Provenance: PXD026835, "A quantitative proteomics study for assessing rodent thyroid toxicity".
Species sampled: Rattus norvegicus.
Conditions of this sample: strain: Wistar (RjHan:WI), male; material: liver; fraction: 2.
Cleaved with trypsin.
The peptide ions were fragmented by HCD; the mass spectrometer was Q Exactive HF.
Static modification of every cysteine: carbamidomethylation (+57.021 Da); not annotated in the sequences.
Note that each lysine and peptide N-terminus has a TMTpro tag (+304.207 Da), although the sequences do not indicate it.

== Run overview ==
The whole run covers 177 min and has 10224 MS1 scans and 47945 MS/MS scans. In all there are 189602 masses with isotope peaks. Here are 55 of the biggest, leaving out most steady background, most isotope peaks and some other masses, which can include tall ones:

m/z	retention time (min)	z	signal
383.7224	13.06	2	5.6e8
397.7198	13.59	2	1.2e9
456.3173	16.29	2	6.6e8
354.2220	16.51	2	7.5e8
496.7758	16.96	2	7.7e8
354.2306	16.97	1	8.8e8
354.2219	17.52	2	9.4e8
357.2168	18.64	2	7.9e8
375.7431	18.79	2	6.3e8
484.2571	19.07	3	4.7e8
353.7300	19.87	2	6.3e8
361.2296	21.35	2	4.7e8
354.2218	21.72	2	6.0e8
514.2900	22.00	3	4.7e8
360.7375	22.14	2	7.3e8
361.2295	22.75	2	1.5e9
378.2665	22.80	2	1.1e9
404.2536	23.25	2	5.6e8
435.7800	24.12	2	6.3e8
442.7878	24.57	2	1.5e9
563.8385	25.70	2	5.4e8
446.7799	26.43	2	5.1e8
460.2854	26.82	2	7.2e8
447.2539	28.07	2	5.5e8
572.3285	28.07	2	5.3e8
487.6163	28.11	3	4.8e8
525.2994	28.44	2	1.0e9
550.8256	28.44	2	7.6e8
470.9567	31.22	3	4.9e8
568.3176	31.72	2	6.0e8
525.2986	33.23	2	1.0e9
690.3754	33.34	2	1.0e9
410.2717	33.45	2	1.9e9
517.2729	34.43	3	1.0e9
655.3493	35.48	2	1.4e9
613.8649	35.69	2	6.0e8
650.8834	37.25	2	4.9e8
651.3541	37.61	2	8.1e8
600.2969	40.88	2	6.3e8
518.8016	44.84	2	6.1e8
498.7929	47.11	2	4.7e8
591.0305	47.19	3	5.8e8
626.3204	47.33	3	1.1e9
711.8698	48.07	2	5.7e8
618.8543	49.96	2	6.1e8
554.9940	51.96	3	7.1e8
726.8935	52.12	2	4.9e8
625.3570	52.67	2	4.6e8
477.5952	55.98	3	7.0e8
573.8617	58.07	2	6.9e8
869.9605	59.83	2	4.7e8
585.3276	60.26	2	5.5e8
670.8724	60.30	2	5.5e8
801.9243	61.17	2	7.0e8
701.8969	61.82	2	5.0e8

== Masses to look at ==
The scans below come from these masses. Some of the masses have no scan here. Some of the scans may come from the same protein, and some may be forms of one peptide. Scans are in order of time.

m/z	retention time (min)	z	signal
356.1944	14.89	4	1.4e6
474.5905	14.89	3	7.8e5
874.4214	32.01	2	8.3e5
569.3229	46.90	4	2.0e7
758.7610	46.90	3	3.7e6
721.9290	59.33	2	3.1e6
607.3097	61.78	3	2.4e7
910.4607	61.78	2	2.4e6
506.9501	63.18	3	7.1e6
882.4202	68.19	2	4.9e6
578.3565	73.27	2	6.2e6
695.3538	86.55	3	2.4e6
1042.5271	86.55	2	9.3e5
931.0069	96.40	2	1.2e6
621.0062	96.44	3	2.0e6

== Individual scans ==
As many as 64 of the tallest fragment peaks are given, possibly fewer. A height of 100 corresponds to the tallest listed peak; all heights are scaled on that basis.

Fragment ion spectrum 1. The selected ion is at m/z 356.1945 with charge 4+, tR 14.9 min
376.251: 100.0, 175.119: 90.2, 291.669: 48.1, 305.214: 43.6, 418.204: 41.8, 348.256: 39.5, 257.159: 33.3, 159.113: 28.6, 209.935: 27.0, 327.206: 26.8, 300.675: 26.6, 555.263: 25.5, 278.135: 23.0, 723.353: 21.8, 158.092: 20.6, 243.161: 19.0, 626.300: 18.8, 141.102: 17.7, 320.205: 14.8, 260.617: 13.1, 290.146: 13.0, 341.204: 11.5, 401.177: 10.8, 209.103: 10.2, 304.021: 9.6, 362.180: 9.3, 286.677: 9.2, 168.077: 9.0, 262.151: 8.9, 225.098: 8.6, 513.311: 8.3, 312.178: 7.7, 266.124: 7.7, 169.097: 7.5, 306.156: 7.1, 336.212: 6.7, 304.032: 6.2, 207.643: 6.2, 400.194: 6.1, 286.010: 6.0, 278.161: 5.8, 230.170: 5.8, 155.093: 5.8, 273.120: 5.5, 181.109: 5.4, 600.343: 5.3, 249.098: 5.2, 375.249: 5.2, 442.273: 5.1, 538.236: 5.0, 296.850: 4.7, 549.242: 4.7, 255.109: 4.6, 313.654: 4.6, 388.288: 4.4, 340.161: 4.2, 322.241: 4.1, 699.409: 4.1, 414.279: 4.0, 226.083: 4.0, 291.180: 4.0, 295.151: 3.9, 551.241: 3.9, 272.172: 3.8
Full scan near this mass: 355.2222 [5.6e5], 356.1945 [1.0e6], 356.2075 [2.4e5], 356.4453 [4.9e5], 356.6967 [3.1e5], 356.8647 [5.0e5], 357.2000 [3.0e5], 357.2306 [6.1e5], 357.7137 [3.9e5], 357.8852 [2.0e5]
Peptide candidates:
- AHSVPAHQDR - confident
From: Holocytochrome c-type synthase (Hccs, D3ZL85)
Fragment matches:
376.251: 100.0 "b1", 175.119: 90.2 "y1", 291.669: 48.1 "b3-H2O++", 305.214: 43.6 "whole tag", 418.204: 41.8 "y3", 348.256: 39.5 "a1", 257.159: 33.3 "b2++", 159.113: 28.6 "unknown", 209.935: 27.0 "unknown", 327.206: 26.8 "unknown", 300.675: 26.6 "b3++", 555.263: 25.5 "y4", 278.135: 23.0 "y4++", 723.353: 21.8 "y6", 158.092: 20.6 "y1-NH3", 243.161: 19.0 "unknown", 626.300: 18.8 "y5", 141.102: 17.7 "internal PA-CO", 320.205: 14.8 "unknown", 260.617: 13.1 "unknown", 290.146: 13.0 "y2", 341.204: 11.5 "b4-H2O++", 401.177: 10.8 "y3-NH3", 209.103: 10.2 "internal AH", 304.021: 9.6 "unknown", 362.180: 9.3 "y6++", 286.677: 9.2 "unknown", 168.077: 9.0 "unknown", 262.151: 8.9 "unknown", 225.098: 8.6 "internal HS", 513.311: 8.3 "b2", 312.178: 7.7 "unknown", 266.124: 7.7 "internal HQ", 169.097: 7.5 "internal PA", 306.156: 7.1 "internal PAH", 336.212: 6.7 "unknown", 304.032: 6.2 "unknown", 207.643: 6.2 "unknown", 400.194: 6.1 "y3-H2O", 286.010: 6.0 "unknown", 278.161: 5.8 "unknown", 230.170: 5.8 "unknown", 155.093: 5.8 "unknown", 273.120: 5.5 "y2-NH3", 181.109: 5.4 "internal AH-CO", 600.343: 5.3 "b3", 249.098: 5.2 "unknown", 375.249: 5.2 "unknown", 442.273: 5.1 "unknown", 538.236: 5.0 "y4-NH3", 296.850: 4.7 "unknown", 549.242: 4.7 "internal PAHQD", 255.109: 4.6 "unknown", 313.654: 4.6 "y5++", 388.288: 4.4 "unknown", 340.161: 4.2 "unknown", 322.241: 4.1 "unknown", 699.409: 4.1 "b4", 414.279: 4.0 "unknown", 226.083: 4.0 "unknown", 291.180: 4.0 "unknown", 295.151: 3.9 "unknown", 551.241: 3.9 "unknown", 272.172: 3.8 "unknown"

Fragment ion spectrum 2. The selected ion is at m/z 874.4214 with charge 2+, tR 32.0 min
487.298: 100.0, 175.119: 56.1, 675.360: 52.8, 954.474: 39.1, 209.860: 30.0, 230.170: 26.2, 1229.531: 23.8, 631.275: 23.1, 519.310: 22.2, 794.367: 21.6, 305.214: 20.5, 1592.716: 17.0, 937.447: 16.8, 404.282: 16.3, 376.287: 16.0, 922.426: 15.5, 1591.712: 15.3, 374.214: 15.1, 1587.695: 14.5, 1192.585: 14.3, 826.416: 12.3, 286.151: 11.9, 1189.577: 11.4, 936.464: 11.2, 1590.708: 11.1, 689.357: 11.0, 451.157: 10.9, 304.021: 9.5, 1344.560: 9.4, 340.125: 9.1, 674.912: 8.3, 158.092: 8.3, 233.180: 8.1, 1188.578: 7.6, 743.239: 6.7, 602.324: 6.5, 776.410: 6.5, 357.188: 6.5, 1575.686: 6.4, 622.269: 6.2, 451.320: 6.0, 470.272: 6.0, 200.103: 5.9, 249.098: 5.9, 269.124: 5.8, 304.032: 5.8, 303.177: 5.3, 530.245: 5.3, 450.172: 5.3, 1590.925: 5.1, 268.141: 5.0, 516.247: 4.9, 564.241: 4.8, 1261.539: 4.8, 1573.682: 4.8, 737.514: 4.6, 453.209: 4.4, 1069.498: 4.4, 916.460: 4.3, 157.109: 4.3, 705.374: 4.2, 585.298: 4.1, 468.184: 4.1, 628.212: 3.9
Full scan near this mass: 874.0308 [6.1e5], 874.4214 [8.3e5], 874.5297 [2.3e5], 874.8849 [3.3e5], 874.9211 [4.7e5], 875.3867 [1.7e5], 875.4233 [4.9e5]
Peptide candidates:
- VDCDQHSDIAQR - confident
From: Endoplasmic reticulum resident protein 44 (Erp44, A6KJF6)
Fragment matches:
487.298: 100.0 "y4", 175.119: 56.1 "y1", 675.360: 52.8 "unknown", 954.474: 39.1 "y8", 209.860: 30.0 "unknown", 230.170: 26.2 "unknown", 1229.531: 23.8 "y10", 631.275: 23.1 "b8++", 519.310: 22.2 "b2", 794.367: 21.6 "b4", 305.214: 20.5 "whole tag", 1592.716: 17.0 "unknown", 937.447: 16.8 "y8-NH3", 404.282: 16.3 "b1", 376.287: 16.0 "a1", 922.426: 15.5 "b5", 1591.712: 15.3 "unknown", 374.214: 15.1 "y3", 1587.695: 14.5 "unknown", 1192.585: 14.3 "unknown", 826.416: 12.3 "y7", 286.151: 11.9 "y2-NH3", 1189.577: 11.4 "unknown", 936.464: 11.2 "y8-H2O", 1590.708: 11.1 "unknown", 689.357: 11.0 "y6", 451.157: 10.9 "unknown", 304.021: 9.5 "unknown", 1344.560: 9.4 "y11", 340.125: 9.1 "internal HSD", 674.912: 8.3 "unknown", 158.092: 8.3 "y1-NH3", 233.180: 8.1 "unknown", 1188.578: 7.6 "unknown", 743.239: 6.7 "unknown", 602.324: 6.5 "y5", 776.410: 6.5 "unknown", 357.188: 6.5 "y3-NH3", 1575.686: 6.4 "unknown", 622.269: 6.2 "b8-H2O++", 451.320: 6.0 "unknown", 470.272: 6.0 "y4-NH3", 200.103: 5.9 "internal AQ", 249.098: 5.9 "unknown", 269.124: 5.8 "unknown", 304.032: 5.8 "unknown", 303.177: 5.3 "y2", 530.245: 5.3 "b6++", 450.172: 5.3 "unknown", 1590.925: 5.1 "unknown", 268.141: 5.0 "unknown", 516.247: 4.9 "unknown", 564.241: 4.8 "unknown", 1261.539: 4.8 "b8", 1573.682: 4.8 "unknown", 737.514: 4.6 "unknown", 453.209: 4.4 "internal HSDI", 1069.498: 4.4 "y9", 916.460: 4.3 "unknown", 157.109: 4.3 "y1-H2O", 705.374: 4.2 "unknown", 585.298: 4.1 "y5-NH3", 468.184: 4.1 "internal DQHS", 628.212: 3.9 "unknown"

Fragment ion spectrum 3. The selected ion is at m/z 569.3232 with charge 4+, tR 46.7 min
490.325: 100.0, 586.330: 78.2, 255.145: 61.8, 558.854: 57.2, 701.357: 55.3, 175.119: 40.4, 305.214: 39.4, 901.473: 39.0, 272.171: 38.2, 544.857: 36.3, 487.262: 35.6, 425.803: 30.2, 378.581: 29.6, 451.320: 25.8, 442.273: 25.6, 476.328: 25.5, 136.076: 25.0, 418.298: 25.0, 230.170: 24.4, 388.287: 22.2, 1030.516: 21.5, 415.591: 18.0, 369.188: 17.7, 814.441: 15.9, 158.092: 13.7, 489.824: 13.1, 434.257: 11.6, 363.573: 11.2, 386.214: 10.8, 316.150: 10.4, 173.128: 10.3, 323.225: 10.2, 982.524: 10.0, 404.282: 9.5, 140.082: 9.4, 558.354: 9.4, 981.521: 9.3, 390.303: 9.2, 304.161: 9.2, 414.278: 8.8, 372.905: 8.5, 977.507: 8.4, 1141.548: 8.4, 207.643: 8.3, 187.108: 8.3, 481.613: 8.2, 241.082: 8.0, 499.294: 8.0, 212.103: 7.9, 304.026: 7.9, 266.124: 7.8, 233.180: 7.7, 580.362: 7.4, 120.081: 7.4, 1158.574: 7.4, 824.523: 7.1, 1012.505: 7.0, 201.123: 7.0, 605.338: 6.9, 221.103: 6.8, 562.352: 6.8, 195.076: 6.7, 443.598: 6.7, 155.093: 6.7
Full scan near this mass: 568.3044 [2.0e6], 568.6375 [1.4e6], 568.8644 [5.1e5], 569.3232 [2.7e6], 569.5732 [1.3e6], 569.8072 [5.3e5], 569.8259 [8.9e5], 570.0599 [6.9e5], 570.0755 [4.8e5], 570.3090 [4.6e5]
Peptide candidates:
- IKEHQESLDVTNPR - confident
From: Cytochrome P450 2C6 (Cyp2c6, P05178)
Fragment matches:
490.325: 100.0 "b3++", 586.330: 78.2 "y5", 255.145: 61.8 "y2-NH3", 558.854: 57.2 "b4++", 701.357: 55.3 "y6", 175.119: 40.4 "y1", 305.214: 39.4 "whole tag", 901.473: 39.0 "y8", 272.171: 38.2 "y2", 544.857: 36.3 "unknown", 487.262: 35.6 "y4", 425.803: 30.2 "b2++", 378.581: 29.6 "unknown", 451.320: 25.8 "unknown", 442.273: 25.6 "unknown", 476.328: 25.5 "unknown", 136.076: 25.0 "unknown", 418.298: 25.0 "b1", 230.170: 24.4 "unknown", 388.287: 22.2 "unknown", 1030.516: 21.5 "y9", 415.591: 18.0 "b5+++", 369.188: 17.7 "y3-NH3", 814.441: 15.9 "y7", 158.092: 13.7 "y1-NH3", 489.824: 13.1 "unknown", 434.257: 11.6 "unknown", 363.573: 11.2 "unknown", 386.214: 10.8 "y3", 316.150: 10.4 "internal SLD", 173.128: 10.3 "internal SL-CO", 323.225: 10.2 "unknown", 982.524: 10.0 "unknown", 404.282: 9.5 "unknown", 140.082: 9.4 "unknown", 558.354: 9.4 "unknown", 981.521: 9.3 "unknown", 390.303: 9.2 "a1", 304.161: 9.2 "unknown", 414.278: 8.8 "unknown", 372.905: 8.5 "b4+++", 977.507: 8.4 "unknown", 1141.548: 8.4 "y10-NH3", 207.643: 8.3 "unknown", 187.108: 8.3 "unknown", 481.613: 8.2 "unknown", 241.082: 8.0 "unknown", 499.294: 8.0 "unknown", 212.103: 7.9 "internal NP", 304.026: 7.9 "unknown", 266.124: 7.8 "internal HQ", 233.180: 7.7 "unknown", 580.362: 7.4 "unknown", 120.081: 7.4 "unknown", 1158.574: 7.4 "y10", 824.523: 7.1 "unknown", 1012.505: 7.0 "y9-H2O", 201.123: 7.0 "internal SL", 605.338: 6.9 "unknown", 221.103: 6.8 "unknown", 562.352: 6.8 "internal KE", 195.076: 6.7 "unknown", 443.598: 6.7 "unknown", 155.093: 6.7 "unknown"

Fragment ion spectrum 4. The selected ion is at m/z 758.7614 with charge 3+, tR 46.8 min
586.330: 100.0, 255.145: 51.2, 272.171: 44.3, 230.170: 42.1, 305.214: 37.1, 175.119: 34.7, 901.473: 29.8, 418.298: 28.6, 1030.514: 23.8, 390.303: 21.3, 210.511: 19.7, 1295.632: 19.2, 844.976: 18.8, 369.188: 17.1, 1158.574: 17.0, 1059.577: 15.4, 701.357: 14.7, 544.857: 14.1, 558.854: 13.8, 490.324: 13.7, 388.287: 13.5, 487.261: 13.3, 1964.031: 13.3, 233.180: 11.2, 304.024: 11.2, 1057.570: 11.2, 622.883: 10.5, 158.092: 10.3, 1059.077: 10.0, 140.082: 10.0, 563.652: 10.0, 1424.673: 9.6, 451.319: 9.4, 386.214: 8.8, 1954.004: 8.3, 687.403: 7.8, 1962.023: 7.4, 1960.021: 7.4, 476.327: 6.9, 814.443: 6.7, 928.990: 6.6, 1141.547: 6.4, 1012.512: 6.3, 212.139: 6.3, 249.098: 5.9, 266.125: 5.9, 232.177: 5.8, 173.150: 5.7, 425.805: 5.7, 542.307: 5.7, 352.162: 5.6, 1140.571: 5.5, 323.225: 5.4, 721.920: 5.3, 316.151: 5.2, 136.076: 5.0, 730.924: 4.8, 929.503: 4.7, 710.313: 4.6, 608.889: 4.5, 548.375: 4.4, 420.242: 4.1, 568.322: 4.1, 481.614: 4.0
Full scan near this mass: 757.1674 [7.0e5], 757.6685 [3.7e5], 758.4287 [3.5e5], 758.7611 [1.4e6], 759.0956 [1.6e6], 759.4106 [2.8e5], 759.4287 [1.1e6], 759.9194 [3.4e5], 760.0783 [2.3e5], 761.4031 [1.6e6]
Same neutral mass as scan 3, at another charge and at about the same time. Shared peaks include that scan's y3, y4, y5, y6, y7, y8, y9 and y10.
Peptide candidates:
- IKEHQESLDVTNPR - confident
From: Cytochrome P450 2C6 (Cyp2c6, P05178)
Fragment matches:
586.330: 100.0 "y5", 255.145: 51.2 "y2-NH3", 272.171: 44.3 "y2", 230.170: 42.1 "unknown", 305.214: 37.1 "whole tag", 175.119: 34.7 "y1", 901.473: 29.8 "y8", 418.298: 28.6 "b1", 1030.514: 23.8 "y9", 390.303: 21.3 "a1", 210.511: 19.7 "unknown", 1295.632: 19.2 "y11", 844.976: 18.8 "b9++", 369.188: 17.1 "y3-NH3", 1158.574: 17.0 "y10", 1059.577: 15.4 "unknown", 701.357: 14.7 "y6", 544.857: 14.1 "unknown", 558.854: 13.8 "b4++", 490.324: 13.7 "b3++", 388.287: 13.5 "unknown", 487.261: 13.3 "y4", 1964.031: 13.3 "unknown", 233.180: 11.2 "unknown", 304.024: 11.2 "unknown", 1057.570: 11.2 "unknown", 622.883: 10.5 "b5++", 158.092: 10.3 "y1-NH3", 1059.077: 10.0 "unknown", 140.082: 10.0 "unknown", 563.652: 10.0 "unknown", 1424.673: 9.6 "y12", 451.319: 9.4 "unknown", 386.214: 8.8 "y3", 1954.004: 8.3 "unknown", 687.403: 7.8 "b6++", 1962.023: 7.4 "unknown", 1960.021: 7.4 "unknown", 476.327: 6.9 "unknown", 814.443: 6.7 "y7", 928.990: 6.6 "y13++", 1141.547: 6.4 "y10-NH3", 1012.512: 6.3 "y9-H2O", 212.139: 6.3 "unknown", 249.098: 5.9 "unknown", 266.125: 5.9 "internal HQ", 232.177: 5.8 "unknown", 173.150: 5.7 "unknown", 425.805: 5.7 "b2++", 542.307: 5.7 "unknown", 352.162: 5.6 "unknown", 1140.571: 5.5 "y10-H2O", 323.225: 5.4 "unknown", 721.920: 5.3 "b7-H2O++", 316.151: 5.2 "internal SLD", 136.076: 5.0 "unknown", 730.924: 4.8 "b7++", 929.503: 4.7 "unknown", 710.313: 4.6 "unknown", 608.889: 4.5 "unknown", 548.375: 4.4 "unknown", 420.242: 4.1 "unknown", 568.322: 4.1 "y5-H2O", 481.614: 4.0 "unknown"

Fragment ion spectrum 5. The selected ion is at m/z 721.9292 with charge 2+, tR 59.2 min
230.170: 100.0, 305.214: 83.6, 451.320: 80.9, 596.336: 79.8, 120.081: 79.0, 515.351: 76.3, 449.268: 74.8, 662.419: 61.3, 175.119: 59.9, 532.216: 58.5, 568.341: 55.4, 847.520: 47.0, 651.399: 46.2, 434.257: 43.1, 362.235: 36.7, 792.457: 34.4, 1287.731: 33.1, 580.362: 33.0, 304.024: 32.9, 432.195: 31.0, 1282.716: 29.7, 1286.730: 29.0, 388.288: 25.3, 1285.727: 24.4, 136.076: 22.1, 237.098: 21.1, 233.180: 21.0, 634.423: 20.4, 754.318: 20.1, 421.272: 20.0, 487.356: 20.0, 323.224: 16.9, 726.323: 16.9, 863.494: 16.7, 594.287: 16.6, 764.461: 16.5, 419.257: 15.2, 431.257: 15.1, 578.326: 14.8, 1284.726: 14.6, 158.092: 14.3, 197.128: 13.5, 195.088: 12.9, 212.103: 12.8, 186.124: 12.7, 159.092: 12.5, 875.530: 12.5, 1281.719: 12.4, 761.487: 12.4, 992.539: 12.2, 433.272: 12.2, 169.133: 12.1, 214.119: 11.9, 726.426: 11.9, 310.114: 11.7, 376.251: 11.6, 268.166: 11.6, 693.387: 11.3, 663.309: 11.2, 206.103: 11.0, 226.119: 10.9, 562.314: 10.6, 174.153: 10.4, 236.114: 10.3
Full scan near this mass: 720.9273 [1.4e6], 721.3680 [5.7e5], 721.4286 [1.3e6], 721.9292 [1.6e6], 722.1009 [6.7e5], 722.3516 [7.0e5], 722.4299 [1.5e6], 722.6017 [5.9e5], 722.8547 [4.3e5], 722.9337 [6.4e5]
Peptide candidates:
- GSFPVAEK - confident
From: Cytochrome P450 2C6 (Cyp2c6, P05178)
Fragment matches:
230.170: 100.0 "unknown", 305.214: 83.6 "whole tag", 451.320: 80.9 "y1", 596.336: 79.8 "b3", 120.081: 79.0 "imm F", 515.351: 76.3 "unknown", 449.268: 74.8 "b2", 662.419: 61.3 "unknown", 175.119: 59.9 "unknown", 532.216: 58.5 "unknown", 568.341: 55.4 "a3", 847.520: 47.0 "y5", 651.399: 46.2 "y3", 434.257: 43.1 "unknown", 362.235: 36.7 "b1", 792.457: 34.4 "b5", 1287.731: 33.1 "unknown", 580.362: 33.0 "y2", 304.024: 32.9 "unknown", 432.195: 31.0 "unknown", 1282.716: 29.7 "unknown", 1286.730: 29.0 "unknown", 388.288: 25.3 "unknown", 1285.727: 24.4 "unknown", 136.076: 22.1 "unknown", 237.098: 21.1 "unknown", 233.180: 21.0 "unknown", 634.423: 20.4 "unknown", 754.318: 20.1 "unknown", 421.272: 20.0 "a2", 487.356: 20.0 "unknown", 323.224: 16.9 "unknown", 726.323: 16.9 "unknown", 863.494: 16.7 "b6", 594.287: 16.6 "unknown", 764.461: 16.5 "a5", 419.257: 15.2 "unknown", 431.257: 15.1 "b2-H2O", 578.326: 14.8 "b3-H2O", 1284.726: 14.6 "unknown", 158.092: 14.3 "unknown", 197.128: 13.5 "unknown", 195.088: 12.9 "unknown", 212.103: 12.8 "unknown", 186.124: 12.7 "unknown", 159.092: 12.5 "unknown", 875.530: 12.5 "unknown", 1281.719: 12.4 "unknown", 761.487: 12.4 "unknown", 992.539: 12.2 "b7", 433.272: 12.2 "unknown", 169.133: 12.1 "unknown", 214.119: 11.9 "unknown", 726.426: 11.9 "unknown", 310.114: 11.7 "unknown", 376.251: 11.6 "unknown", 268.166: 11.6 "internal PVA", 693.387: 11.3 "b4", 663.309: 11.2 "unknown", 206.103: 11.0 "unknown", 226.119: 10.9 "unknown", 562.314: 10.6 "unknown", 174.153: 10.4 "unknown", 236.114: 10.3 "unknown"

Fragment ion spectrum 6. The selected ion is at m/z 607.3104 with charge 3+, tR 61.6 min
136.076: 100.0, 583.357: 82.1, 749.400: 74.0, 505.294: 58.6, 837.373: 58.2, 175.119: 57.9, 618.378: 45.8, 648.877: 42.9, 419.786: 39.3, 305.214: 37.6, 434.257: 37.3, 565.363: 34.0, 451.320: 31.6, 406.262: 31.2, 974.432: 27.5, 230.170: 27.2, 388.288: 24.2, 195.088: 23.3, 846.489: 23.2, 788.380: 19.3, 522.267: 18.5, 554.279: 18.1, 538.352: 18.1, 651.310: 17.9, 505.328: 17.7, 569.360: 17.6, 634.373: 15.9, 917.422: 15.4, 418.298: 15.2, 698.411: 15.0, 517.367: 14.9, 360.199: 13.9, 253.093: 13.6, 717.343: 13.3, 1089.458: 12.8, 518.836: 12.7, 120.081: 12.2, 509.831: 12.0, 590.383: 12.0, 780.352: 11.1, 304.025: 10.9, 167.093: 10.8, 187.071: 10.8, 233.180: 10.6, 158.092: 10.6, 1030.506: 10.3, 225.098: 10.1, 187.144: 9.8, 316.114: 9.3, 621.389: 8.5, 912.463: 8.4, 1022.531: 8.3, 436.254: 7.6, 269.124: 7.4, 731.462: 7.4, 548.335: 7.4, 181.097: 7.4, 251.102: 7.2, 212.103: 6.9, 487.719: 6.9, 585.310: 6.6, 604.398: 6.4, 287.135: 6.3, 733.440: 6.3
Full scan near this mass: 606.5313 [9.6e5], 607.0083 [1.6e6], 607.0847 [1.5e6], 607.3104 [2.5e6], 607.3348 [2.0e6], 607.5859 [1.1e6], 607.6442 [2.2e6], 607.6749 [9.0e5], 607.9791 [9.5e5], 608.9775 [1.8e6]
Peptide candidates:
- EALIDHGEEFAER - confident
From: Cytochrome P450 2C6 (Cyp2c6, P05178)
Fragment matches:
136.076: 100.0 "unknown", 583.357: 82.1 "unknown", 749.400: 74.0 "unknown", 505.294: 58.6 "b2", 837.373: 58.2 "y7", 175.119: 57.9 "y1", 618.378: 45.8 "b3", 648.877: 42.9 "unknown", 419.786: 39.3 "unknown", 305.214: 37.6 "whole tag", 434.257: 37.3 "b1", 565.363: 34.0 "unknown", 451.320: 31.6 "unknown", 406.262: 31.2 "a1", 974.432: 27.5 "y8", 230.170: 27.2 "unknown", 388.288: 24.2 "unknown", 195.088: 23.3 "unknown", 846.489: 23.2 "b5", 788.380: 19.3 "unknown", 522.267: 18.5 "y4", 554.279: 18.1 "unknown", 538.352: 18.1 "unknown", 651.310: 17.9 "y5", 505.328: 17.7 "unknown", 569.360: 17.6 "unknown", 634.373: 15.9 "unknown", 917.422: 15.4 "unknown", 418.298: 15.2 "unknown", 698.411: 15.0 "unknown", 517.367: 14.9 "unknown", 360.199: 13.9 "unknown", 253.093: 13.6 "unknown", 717.343: 13.3 "unknown", 1089.458: 12.8 "y9", 518.836: 12.7 "unknown", 120.081: 12.2 "imm F", 509.831: 12.0 "unknown", 590.383: 12.0 "a3", 780.352: 11.1 "y6", 304.025: 10.9 "unknown", 167.093: 10.8 "unknown", 187.071: 10.8 "unknown", 233.180: 10.6 "unknown", 158.092: 10.6 "y1-NH3", 1030.506: 10.3 "unknown", 225.098: 10.1 "unknown", 187.144: 9.8 "unknown", 316.114: 9.3 "internal GEE", 621.389: 8.5 "unknown", 912.463: 8.4 "unknown", 1022.531: 8.3 "unknown", 436.254: 7.6 "unknown", 269.124: 7.4 "unknown", 731.462: 7.4 "b4", 548.335: 7.4 "unknown", 181.097: 7.4 "unknown", 251.102: 7.2 "unknown", 212.103: 6.9 "unknown", 487.719: 6.9 "y8++", 585.310: 6.6 "b8++", 604.398: 6.4 "unknown", 287.135: 6.3 "y2-NH3", 733.440: 6.3 "unknown"

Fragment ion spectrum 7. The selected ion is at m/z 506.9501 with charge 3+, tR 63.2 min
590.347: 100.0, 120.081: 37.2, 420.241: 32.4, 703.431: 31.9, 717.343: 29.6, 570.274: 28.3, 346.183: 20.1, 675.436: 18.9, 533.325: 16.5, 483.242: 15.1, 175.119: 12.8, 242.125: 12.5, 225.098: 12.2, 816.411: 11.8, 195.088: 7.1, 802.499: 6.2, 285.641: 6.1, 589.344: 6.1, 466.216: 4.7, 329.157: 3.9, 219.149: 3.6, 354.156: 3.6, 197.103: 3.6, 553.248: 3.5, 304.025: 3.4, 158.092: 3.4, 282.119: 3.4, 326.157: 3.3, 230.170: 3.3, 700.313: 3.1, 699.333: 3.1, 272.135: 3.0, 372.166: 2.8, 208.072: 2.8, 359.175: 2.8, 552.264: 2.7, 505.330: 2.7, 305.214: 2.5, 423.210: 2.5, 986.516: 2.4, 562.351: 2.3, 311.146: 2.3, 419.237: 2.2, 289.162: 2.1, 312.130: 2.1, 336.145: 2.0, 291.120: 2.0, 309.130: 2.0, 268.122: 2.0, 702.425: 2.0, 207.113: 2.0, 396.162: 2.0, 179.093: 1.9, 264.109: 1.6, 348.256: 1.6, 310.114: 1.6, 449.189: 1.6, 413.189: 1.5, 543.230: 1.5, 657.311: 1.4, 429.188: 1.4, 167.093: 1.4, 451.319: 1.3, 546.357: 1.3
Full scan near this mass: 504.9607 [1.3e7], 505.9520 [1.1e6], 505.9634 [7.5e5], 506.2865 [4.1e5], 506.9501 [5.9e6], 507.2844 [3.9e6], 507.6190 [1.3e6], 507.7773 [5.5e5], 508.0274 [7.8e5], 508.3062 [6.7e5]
Peptide candidates:
- DLGIVFSHGNR - confident
From: Cytochrome P450 2C6 (Cyp2c6, P05178)
Fragment matches:
590.347: 100.0 "b3", 120.081: 37.2 "imm F", 420.241: 32.4 "b1", 703.431: 31.9 "b4", 717.343: 29.6 "y6", 570.274: 28.3 "y5", 346.183: 20.1 "y3", 675.436: 18.9 "a4", 533.325: 16.5 "b2", 483.242: 15.1 "y4", 175.119: 12.8 "y1", 242.125: 12.5 "y4++", 225.098: 12.2 "internal SH", 816.411: 11.8 "y7", 195.088: 7.1 "internal HG", 802.499: 6.2 "b5", 285.641: 6.1 "y5++", 589.344: 6.1 "unknown", 466.216: 4.7 "y4-NH3", 329.157: 3.9 "y3-NH3", 219.149: 3.6 "unknown", 354.156: 3.6 "internal FSH-H2O", 197.103: 3.6 "internal SH-CO", 553.248: 3.5 "y5-NH3", 304.025: 3.4 "unknown", 158.092: 3.4 "y1-NH3", 282.119: 3.4 "internal SHG", 326.157: 3.3 "unknown", 230.170: 3.3 "unknown", 700.313: 3.1 "y6-NH3", 699.333: 3.1 "y6-H2O", 272.135: 3.0 "y2-NH3", 372.166: 2.8 "internal FSH", 208.072: 2.8 "unknown", 359.175: 2.8 "y6++", 552.264: 2.7 "y5-H2O", 505.330: 2.7 "a2", 305.214: 2.5 "whole tag", 423.210: 2.5 "unknown", 986.516: 2.4 "y9", 562.351: 2.3 "a3", 311.146: 2.3 "unknown", 419.237: 2.2 "unknown", 289.162: 2.1 "y2", 312.130: 2.1 "unknown", 336.145: 2.0 "unknown", 291.120: 2.0 "unknown", 309.130: 2.0 "internal HGN", 268.122: 2.0 "unknown", 702.425: 2.0 "unknown", 207.113: 2.0 "unknown", 396.162: 2.0 "internal SHGN", 179.093: 1.9 "unknown", 264.109: 1.6 "internal SHG-H2O", 348.256: 1.6 "unknown", 310.114: 1.6 "unknown", 449.189: 1.6 "unknown", 413.189: 1.5 "unknown", 543.230: 1.5 "unknown", 657.311: 1.4 "unknown", 429.188: 1.4 "internal FSHG", 167.093: 1.4 "internal HG-CO", 451.319: 1.3 "unknown", 546.357: 1.3 "unknown"

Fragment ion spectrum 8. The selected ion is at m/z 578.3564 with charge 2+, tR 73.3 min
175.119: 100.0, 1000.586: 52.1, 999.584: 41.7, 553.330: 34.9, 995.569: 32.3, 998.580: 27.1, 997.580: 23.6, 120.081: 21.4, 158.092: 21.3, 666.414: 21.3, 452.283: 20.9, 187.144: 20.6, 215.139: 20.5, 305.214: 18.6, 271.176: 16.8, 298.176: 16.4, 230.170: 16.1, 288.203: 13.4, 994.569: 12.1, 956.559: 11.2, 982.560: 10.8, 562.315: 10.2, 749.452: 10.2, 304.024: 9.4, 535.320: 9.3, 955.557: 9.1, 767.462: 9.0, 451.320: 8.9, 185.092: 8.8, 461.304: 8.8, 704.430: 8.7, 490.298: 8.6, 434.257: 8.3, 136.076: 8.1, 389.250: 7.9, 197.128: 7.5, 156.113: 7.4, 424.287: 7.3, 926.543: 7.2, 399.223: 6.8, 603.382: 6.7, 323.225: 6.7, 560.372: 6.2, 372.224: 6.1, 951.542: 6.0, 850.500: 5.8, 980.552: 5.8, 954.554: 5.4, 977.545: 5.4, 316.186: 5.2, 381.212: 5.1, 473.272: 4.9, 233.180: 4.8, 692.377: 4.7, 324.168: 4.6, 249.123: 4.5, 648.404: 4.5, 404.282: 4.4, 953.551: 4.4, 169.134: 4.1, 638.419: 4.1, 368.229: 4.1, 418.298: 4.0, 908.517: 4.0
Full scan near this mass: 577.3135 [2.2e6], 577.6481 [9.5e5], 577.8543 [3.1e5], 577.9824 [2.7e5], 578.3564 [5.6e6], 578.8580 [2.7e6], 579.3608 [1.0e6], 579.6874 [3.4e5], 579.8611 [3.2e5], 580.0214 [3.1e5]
Peptide candidates:
- FTLTTLR - confident
From: Cytochrome P450 2C6 (Cyp2c6, P05178)
Fragment matches:
175.119: 100.0 "y1", 1000.586: 52.1 "unknown", 999.584: 41.7 "unknown", 553.330: 34.9 "b2", 995.569: 32.3 "unknown", 998.580: 27.1 "unknown", 997.580: 23.6 "unknown", 120.081: 21.4 "imm F", 158.092: 21.3 "y1-NH3", 666.414: 21.3 "b3", 452.283: 20.9 "b1", 187.144: 20.6 "internal TL-CO", 215.139: 20.5 "internal TL", 305.214: 18.6 "whole tag", 271.176: 16.8 "y2-NH3", 298.176: 16.4 "internal TLT-H2O", 230.170: 16.1 "unknown", 288.203: 13.4 "y2", 994.569: 12.1 "unknown", 956.559: 11.2 "unknown", 982.560: 10.8 "unknown", 562.315: 10.2 "unknown", 749.452: 10.2 "b4-H2O", 304.024: 9.4 "unknown", 535.320: 9.3 "b2-H2O", 955.557: 9.1 "unknown", 767.462: 9.0 "b4", 451.320: 8.9 "unknown", 185.092: 8.8 "unknown", 461.304: 8.8 "unknown", 704.430: 8.7 "y6", 490.298: 8.6 "y4", 434.257: 8.3 "unknown", 136.076: 8.1 "unknown", 389.250: 7.9 "y3", 197.128: 7.5 "internal TL-H2O", 156.113: 7.4 "unknown", 424.287: 7.3 "a1", 926.543: 7.2 "unknown", 399.223: 6.8 "unknown", 603.382: 6.7 "y5", 323.225: 6.7 "unknown", 560.372: 6.2 "unknown", 372.224: 6.1 "y3-NH3", 951.542: 6.0 "unknown", 850.500: 5.8 "b5-H2O", 980.552: 5.8 "unknown", 954.554: 5.4 "unknown", 977.545: 5.4 "unknown", 316.186: 5.2 "internal TLT", 381.212: 5.1 "unknown", 473.272: 4.9 "y4-NH3", 233.180: 4.8 "unknown", 692.377: 4.7 "unknown", 324.168: 4.6 "unknown", 249.123: 4.5 "unknown", 648.404: 4.5 "b3-H2O", 404.282: 4.4 "unknown", 953.551: 4.4 "unknown", 169.134: 4.1 "unknown", 638.419: 4.1 "a3", 368.229: 4.1 "unknown", 418.298: 4.0 "unknown", 908.517: 4.0 "unknown"

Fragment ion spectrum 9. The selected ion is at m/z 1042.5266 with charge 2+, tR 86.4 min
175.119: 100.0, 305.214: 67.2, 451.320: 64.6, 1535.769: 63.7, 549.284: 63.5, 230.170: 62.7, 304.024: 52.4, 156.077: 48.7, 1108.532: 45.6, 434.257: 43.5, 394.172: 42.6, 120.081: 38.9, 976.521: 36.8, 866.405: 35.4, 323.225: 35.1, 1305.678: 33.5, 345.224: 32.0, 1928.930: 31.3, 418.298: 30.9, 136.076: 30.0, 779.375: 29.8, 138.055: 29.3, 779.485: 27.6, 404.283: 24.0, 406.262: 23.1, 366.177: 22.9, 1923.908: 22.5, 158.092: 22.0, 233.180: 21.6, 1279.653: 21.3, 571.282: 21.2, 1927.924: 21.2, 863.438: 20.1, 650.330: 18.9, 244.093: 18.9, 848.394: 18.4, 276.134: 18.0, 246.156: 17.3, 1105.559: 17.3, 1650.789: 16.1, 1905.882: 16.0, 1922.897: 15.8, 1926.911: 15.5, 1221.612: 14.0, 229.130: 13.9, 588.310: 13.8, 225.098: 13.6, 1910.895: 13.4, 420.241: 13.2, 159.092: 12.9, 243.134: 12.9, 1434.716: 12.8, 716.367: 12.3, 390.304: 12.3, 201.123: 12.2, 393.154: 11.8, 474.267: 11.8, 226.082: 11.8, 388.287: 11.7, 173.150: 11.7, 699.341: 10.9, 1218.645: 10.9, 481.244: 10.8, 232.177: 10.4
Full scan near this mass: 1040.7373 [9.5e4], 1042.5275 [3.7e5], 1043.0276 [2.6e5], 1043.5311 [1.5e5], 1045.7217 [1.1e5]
Peptide candidates:
- EDTESLEIFQNEVAR - confident
From: Endoplasmic reticulum resident protein 44 (Erp44, A6KJF6)
Fragment matches:
175.119: 100.0 "y1", 305.214: 67.2 "whole tag", 451.320: 64.6 "unknown", 1535.769: 63.7 "y13", 549.284: 63.5 "b2", 230.170: 62.7 "unknown", 304.024: 52.4 "unknown", 156.077: 48.7 "unknown", 1108.532: 45.6 "b7", 434.257: 43.5 "b1", 394.172: 42.6 "unknown", 120.081: 38.9 "imm F", 976.521: 36.8 "y8", 866.405: 35.4 "b5", 323.225: 35.1 "unknown", 1305.678: 33.5 "y11", 345.224: 32.0 "y3", 1928.930: 31.3 "unknown", 418.298: 30.9 "unknown", 136.076: 30.0 "unknown", 779.375: 29.8 "b4", 138.055: 29.3 "unknown", 779.485: 27.6 "unknown", 404.283: 24.0 "unknown", 406.262: 23.1 "a1", 366.177: 22.9 "unknown", 1923.908: 22.5 "unknown", 158.092: 22.0 "y1-NH3", 233.180: 21.6 "unknown", 1279.653: 21.3 "unknown", 571.282: 21.2 "y5-NH3", 1927.924: 21.2 "unknown", 863.438: 20.1 "y7", 650.330: 18.9 "b3", 244.093: 18.9 "internal NE", 848.394: 18.4 "b5-H2O", 276.134: 18.0 "internal FQ", 246.156: 17.3 "y2", 1105.559: 17.3 "y9", 1650.789: 16.1 "y14", 1905.882: 16.0 "unknown", 1922.897: 15.8 "unknown", 1926.911: 15.5 "unknown", 1221.612: 14.0 "b8", 229.130: 13.9 "y2-NH3", 588.310: 13.8 "y5", 225.098: 13.6 "unknown", 1910.895: 13.4 "unknown", 420.241: 13.2 "unknown", 159.092: 12.9 "unknown", 243.134: 12.9 "internal LE", 1434.716: 12.8 "y12", 716.367: 12.3 "y6", 390.304: 12.3 "unknown", 201.123: 12.2 "internal SL", 393.154: 11.8 "unknown", 474.267: 11.8 "y4", 226.082: 11.8 "internal NE-H2O", 388.287: 11.7 "unknown", 173.150: 11.7 "unknown", 699.341: 10.9 "y6-NH3", 1218.645: 10.9 "y10", 481.244: 10.8 "unknown", 232.177: 10.4 "unknown"

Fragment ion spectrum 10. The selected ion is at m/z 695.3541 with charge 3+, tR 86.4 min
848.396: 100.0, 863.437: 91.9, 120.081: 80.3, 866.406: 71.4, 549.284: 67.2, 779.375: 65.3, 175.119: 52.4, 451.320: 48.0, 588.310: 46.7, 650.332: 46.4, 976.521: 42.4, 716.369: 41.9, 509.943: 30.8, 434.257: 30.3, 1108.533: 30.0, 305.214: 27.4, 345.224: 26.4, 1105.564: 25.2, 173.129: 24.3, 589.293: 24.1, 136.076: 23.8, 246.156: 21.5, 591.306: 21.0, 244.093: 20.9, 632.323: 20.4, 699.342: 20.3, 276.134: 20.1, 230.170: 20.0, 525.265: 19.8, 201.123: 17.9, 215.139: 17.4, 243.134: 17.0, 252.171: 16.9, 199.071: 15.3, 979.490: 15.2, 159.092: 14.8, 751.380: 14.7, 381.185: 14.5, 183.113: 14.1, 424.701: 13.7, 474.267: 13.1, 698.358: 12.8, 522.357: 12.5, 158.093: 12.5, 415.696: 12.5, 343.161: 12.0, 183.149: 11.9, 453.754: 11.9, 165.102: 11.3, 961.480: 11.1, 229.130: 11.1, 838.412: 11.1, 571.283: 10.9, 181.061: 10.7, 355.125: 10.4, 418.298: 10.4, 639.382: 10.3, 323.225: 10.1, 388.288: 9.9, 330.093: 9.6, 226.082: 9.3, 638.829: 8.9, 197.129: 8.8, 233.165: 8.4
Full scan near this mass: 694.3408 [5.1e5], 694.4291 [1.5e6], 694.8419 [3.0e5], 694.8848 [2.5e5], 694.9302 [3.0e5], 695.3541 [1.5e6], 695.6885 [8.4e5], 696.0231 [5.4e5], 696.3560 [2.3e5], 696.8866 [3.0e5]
Same neutral mass as scan 9, in a different charge state and at about the same time. The peaks in common include scan 9's y2, y3, y4, y5, y6, y7, y8 and y9.
Peptide candidates:
- EDTESLEIFQNEVAR - confident
From: Endoplasmic reticulum resident protein 44 (Erp44, A6KJF6)
Fragment matches:
848.396: 100.0 "b5-H2O", 863.437: 91.9 "y7", 120.081: 80.3 "imm F", 866.406: 71.4 "b5", 549.284: 67.2 "b2", 779.375: 65.3 "b4", 175.119: 52.4 "y1", 451.320: 48.0 "unknown", 588.310: 46.7 "y5", 650.332: 46.4 "b3", 976.521: 42.4 "y8", 716.369: 41.9 "y6", 509.943: 30.8 "unknown", 434.257: 30.3 "b1", 1108.533: 30.0 "b7", 305.214: 27.4 "whole tag", 345.224: 26.4 "y3", 1105.564: 25.2 "y9", 173.129: 24.3 "internal SL-CO", 589.293: 24.1 "unknown", 136.076: 23.8 "unknown", 246.156: 21.5 "y2", 591.306: 21.0 "unknown", 244.093: 20.9 "internal NE", 632.323: 20.4 "b3-H2O", 699.342: 20.3 "y6-NH3", 276.134: 20.1 "internal FQ", 230.170: 20.0 "unknown", 525.265: 19.8 "unknown", 201.123: 17.9 "internal SL", 215.139: 17.4 "internal LE-CO", 243.134: 17.0 "internal LE", 252.171: 16.9 "unknown", 199.071: 15.3 "unknown", 979.490: 15.2 "b6", 159.092: 14.8 "unknown", 751.380: 14.7 "a4", 381.185: 14.5 "unknown", 183.113: 14.1 "internal SL-H2O", 424.701: 13.7 "unknown", 474.267: 13.1 "y4", 698.358: 12.8 "y6-H2O", 522.357: 12.5 "unknown", 158.093: 12.5 "y1-NH3", 415.696: 12.5 "unknown", 343.161: 12.0 "internal NEV", 183.149: 11.9 "unknown", 453.754: 11.9 "unknown", 165.102: 11.3 "unknown", 961.480: 11.1 "b6-H2O", 229.130: 11.1 "y2-NH3", 838.412: 11.1 "a5", 571.283: 10.9 "y5-NH3", 181.061: 10.7 "unknown", 355.125: 10.4 "unknown", 418.298: 10.4 "unknown", 639.382: 10.3 "unknown", 323.225: 10.1 "unknown", 388.288: 9.9 "unknown", 330.093: 9.6 "unknown", 226.082: 9.3 "internal NE-H2O", 638.829: 8.9 "unknown", 197.129: 8.8 "unknown", 233.165: 8.4 "unknown"

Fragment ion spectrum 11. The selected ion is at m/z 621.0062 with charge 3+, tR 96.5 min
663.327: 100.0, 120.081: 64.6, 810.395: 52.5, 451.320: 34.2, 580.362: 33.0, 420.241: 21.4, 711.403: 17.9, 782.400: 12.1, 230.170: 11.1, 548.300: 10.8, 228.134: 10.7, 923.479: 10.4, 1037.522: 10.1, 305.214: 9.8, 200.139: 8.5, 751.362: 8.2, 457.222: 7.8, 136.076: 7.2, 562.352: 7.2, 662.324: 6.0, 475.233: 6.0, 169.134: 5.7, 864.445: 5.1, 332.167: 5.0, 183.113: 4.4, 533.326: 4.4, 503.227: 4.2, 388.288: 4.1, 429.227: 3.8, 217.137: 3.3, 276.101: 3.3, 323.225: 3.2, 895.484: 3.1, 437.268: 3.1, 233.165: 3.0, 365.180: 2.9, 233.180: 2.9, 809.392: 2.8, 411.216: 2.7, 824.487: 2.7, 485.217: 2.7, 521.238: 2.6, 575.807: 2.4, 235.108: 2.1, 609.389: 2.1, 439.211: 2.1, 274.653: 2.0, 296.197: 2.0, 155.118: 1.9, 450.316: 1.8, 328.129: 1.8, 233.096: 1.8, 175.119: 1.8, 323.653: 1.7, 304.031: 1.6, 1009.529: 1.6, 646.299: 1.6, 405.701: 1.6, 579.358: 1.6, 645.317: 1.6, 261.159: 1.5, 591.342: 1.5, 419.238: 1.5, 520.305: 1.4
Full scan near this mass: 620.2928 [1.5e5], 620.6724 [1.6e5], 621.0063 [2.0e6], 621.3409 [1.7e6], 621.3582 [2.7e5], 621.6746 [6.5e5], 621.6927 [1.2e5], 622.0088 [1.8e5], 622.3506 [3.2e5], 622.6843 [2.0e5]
Peptide candidates:
- DQDFLNLMEK - confident
From: Cytochrome P450 2C6 (Cyp2c6, P05178)
Fragment matches:
663.327: 100.0 "b3", 120.081: 64.6 "imm F", 810.395: 52.5 "b4", 451.320: 34.2 "y1", 580.362: 33.0 "y2", 420.241: 21.4 "b1", 711.403: 17.9 "y3", 782.400: 12.1 "a4", 230.170: 11.1 "unknown", 548.300: 10.8 "b2", 228.134: 10.7 "internal LN", 923.479: 10.4 "b5", 1037.522: 10.1 "b6", 305.214: 9.8 "whole tag", 200.139: 8.5 "internal LN-CO", 751.362: 8.2 "unknown", 457.222: 7.8 "unknown", 136.076: 7.2 "unknown", 562.352: 7.2 "y2-H2O", 662.324: 6.0 "unknown", 475.233: 6.0 "unknown", 169.134: 5.7 "unknown", 864.445: 5.1 "unknown", 332.167: 5.0 "unknown", 183.113: 4.4 "unknown", 533.326: 4.4 "unknown", 503.227: 4.2 "unknown", 388.288: 4.1 "unknown", 429.227: 3.8 "unknown", 217.137: 3.3 "unknown", 276.101: 3.3 "unknown", 323.225: 3.2 "unknown", 895.484: 3.1 "a5", 437.268: 3.1 "unknown", 233.165: 3.0 "internal FL-CO", 365.180: 2.9 "unknown", 233.180: 2.9 "unknown", 809.392: 2.8 "unknown", 411.216: 2.7 "unknown", 824.487: 2.7 "y4", 485.217: 2.7 "unknown", 521.238: 2.6 "unknown", 575.807: 2.4 "unknown", 235.108: 2.1 "unknown", 609.389: 2.1 "unknown", 439.211: 2.1 "unknown", 274.653: 2.0 "unknown", 296.197: 2.0 "unknown", 155.118: 1.9 "unknown", 450.316: 1.8 "unknown", 328.129: 1.8 "unknown", 233.096: 1.8 "unknown", 175.119: 1.8 "unknown", 323.653: 1.7 "unknown", 304.031: 1.6 "unknown", 1009.529: 1.6 "a6", 646.299: 1.6 "b3-NH3", 405.701: 1.6 "unknown", 579.358: 1.6 "unknown", 645.317: 1.6 "b3-H2O", 261.159: 1.5 "internal FL", 591.342: 1.5 "unknown", 419.238: 1.5 "unknown", 520.305: 1.4 "a2"

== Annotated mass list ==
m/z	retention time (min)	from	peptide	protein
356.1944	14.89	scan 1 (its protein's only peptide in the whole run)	AHSVPAHQDR	Hccs (rests on one peptide)
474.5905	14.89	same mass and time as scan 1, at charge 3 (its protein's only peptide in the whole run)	AHSVPAHQDR	Hccs (rests on one peptide)
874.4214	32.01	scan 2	VDCDQHSDIAQR	Erp44
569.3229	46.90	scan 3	IKEHQESLDVTNPR	Cyp2c6
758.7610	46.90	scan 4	IKEHQESLDVTNPR	Cyp2c6
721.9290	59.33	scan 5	GSFPVAEK	Cyp2c6
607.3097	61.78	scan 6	EALIDHGEEFAER	Cyp2c6
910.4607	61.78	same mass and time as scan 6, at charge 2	EALIDHGEEFAER	Cyp2c6
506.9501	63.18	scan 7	DLGIVFSHGNR	Cyp2c6
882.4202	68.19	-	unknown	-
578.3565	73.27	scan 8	FTLTTLR	Cyp2c6
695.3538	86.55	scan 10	EDTESLEIFQNEVAR	Erp44
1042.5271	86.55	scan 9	EDTESLEIFQNEVAR	Erp44
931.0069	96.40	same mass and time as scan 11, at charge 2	DQDFLNLMEK	Cyp2c6
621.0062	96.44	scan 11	DQDFLNLMEK	Cyp2c6

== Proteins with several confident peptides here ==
- Scans 2, 9 and 10: 2 peptides of Endoplasmic reticulum resident protein 44 (Erp44, A6KJF6). These scans cover residues 90-101 and 271-285 of its 406 residues.
- Scans 3, 4, 5, 6, 7, 8 and 11: 6 peptides of Cytochrome P450 2C6 (Cyp2c6, P05178). These scans cover residues 85-105, 109-119, 126-132, 191-200 and 248-261 of its 490 residues.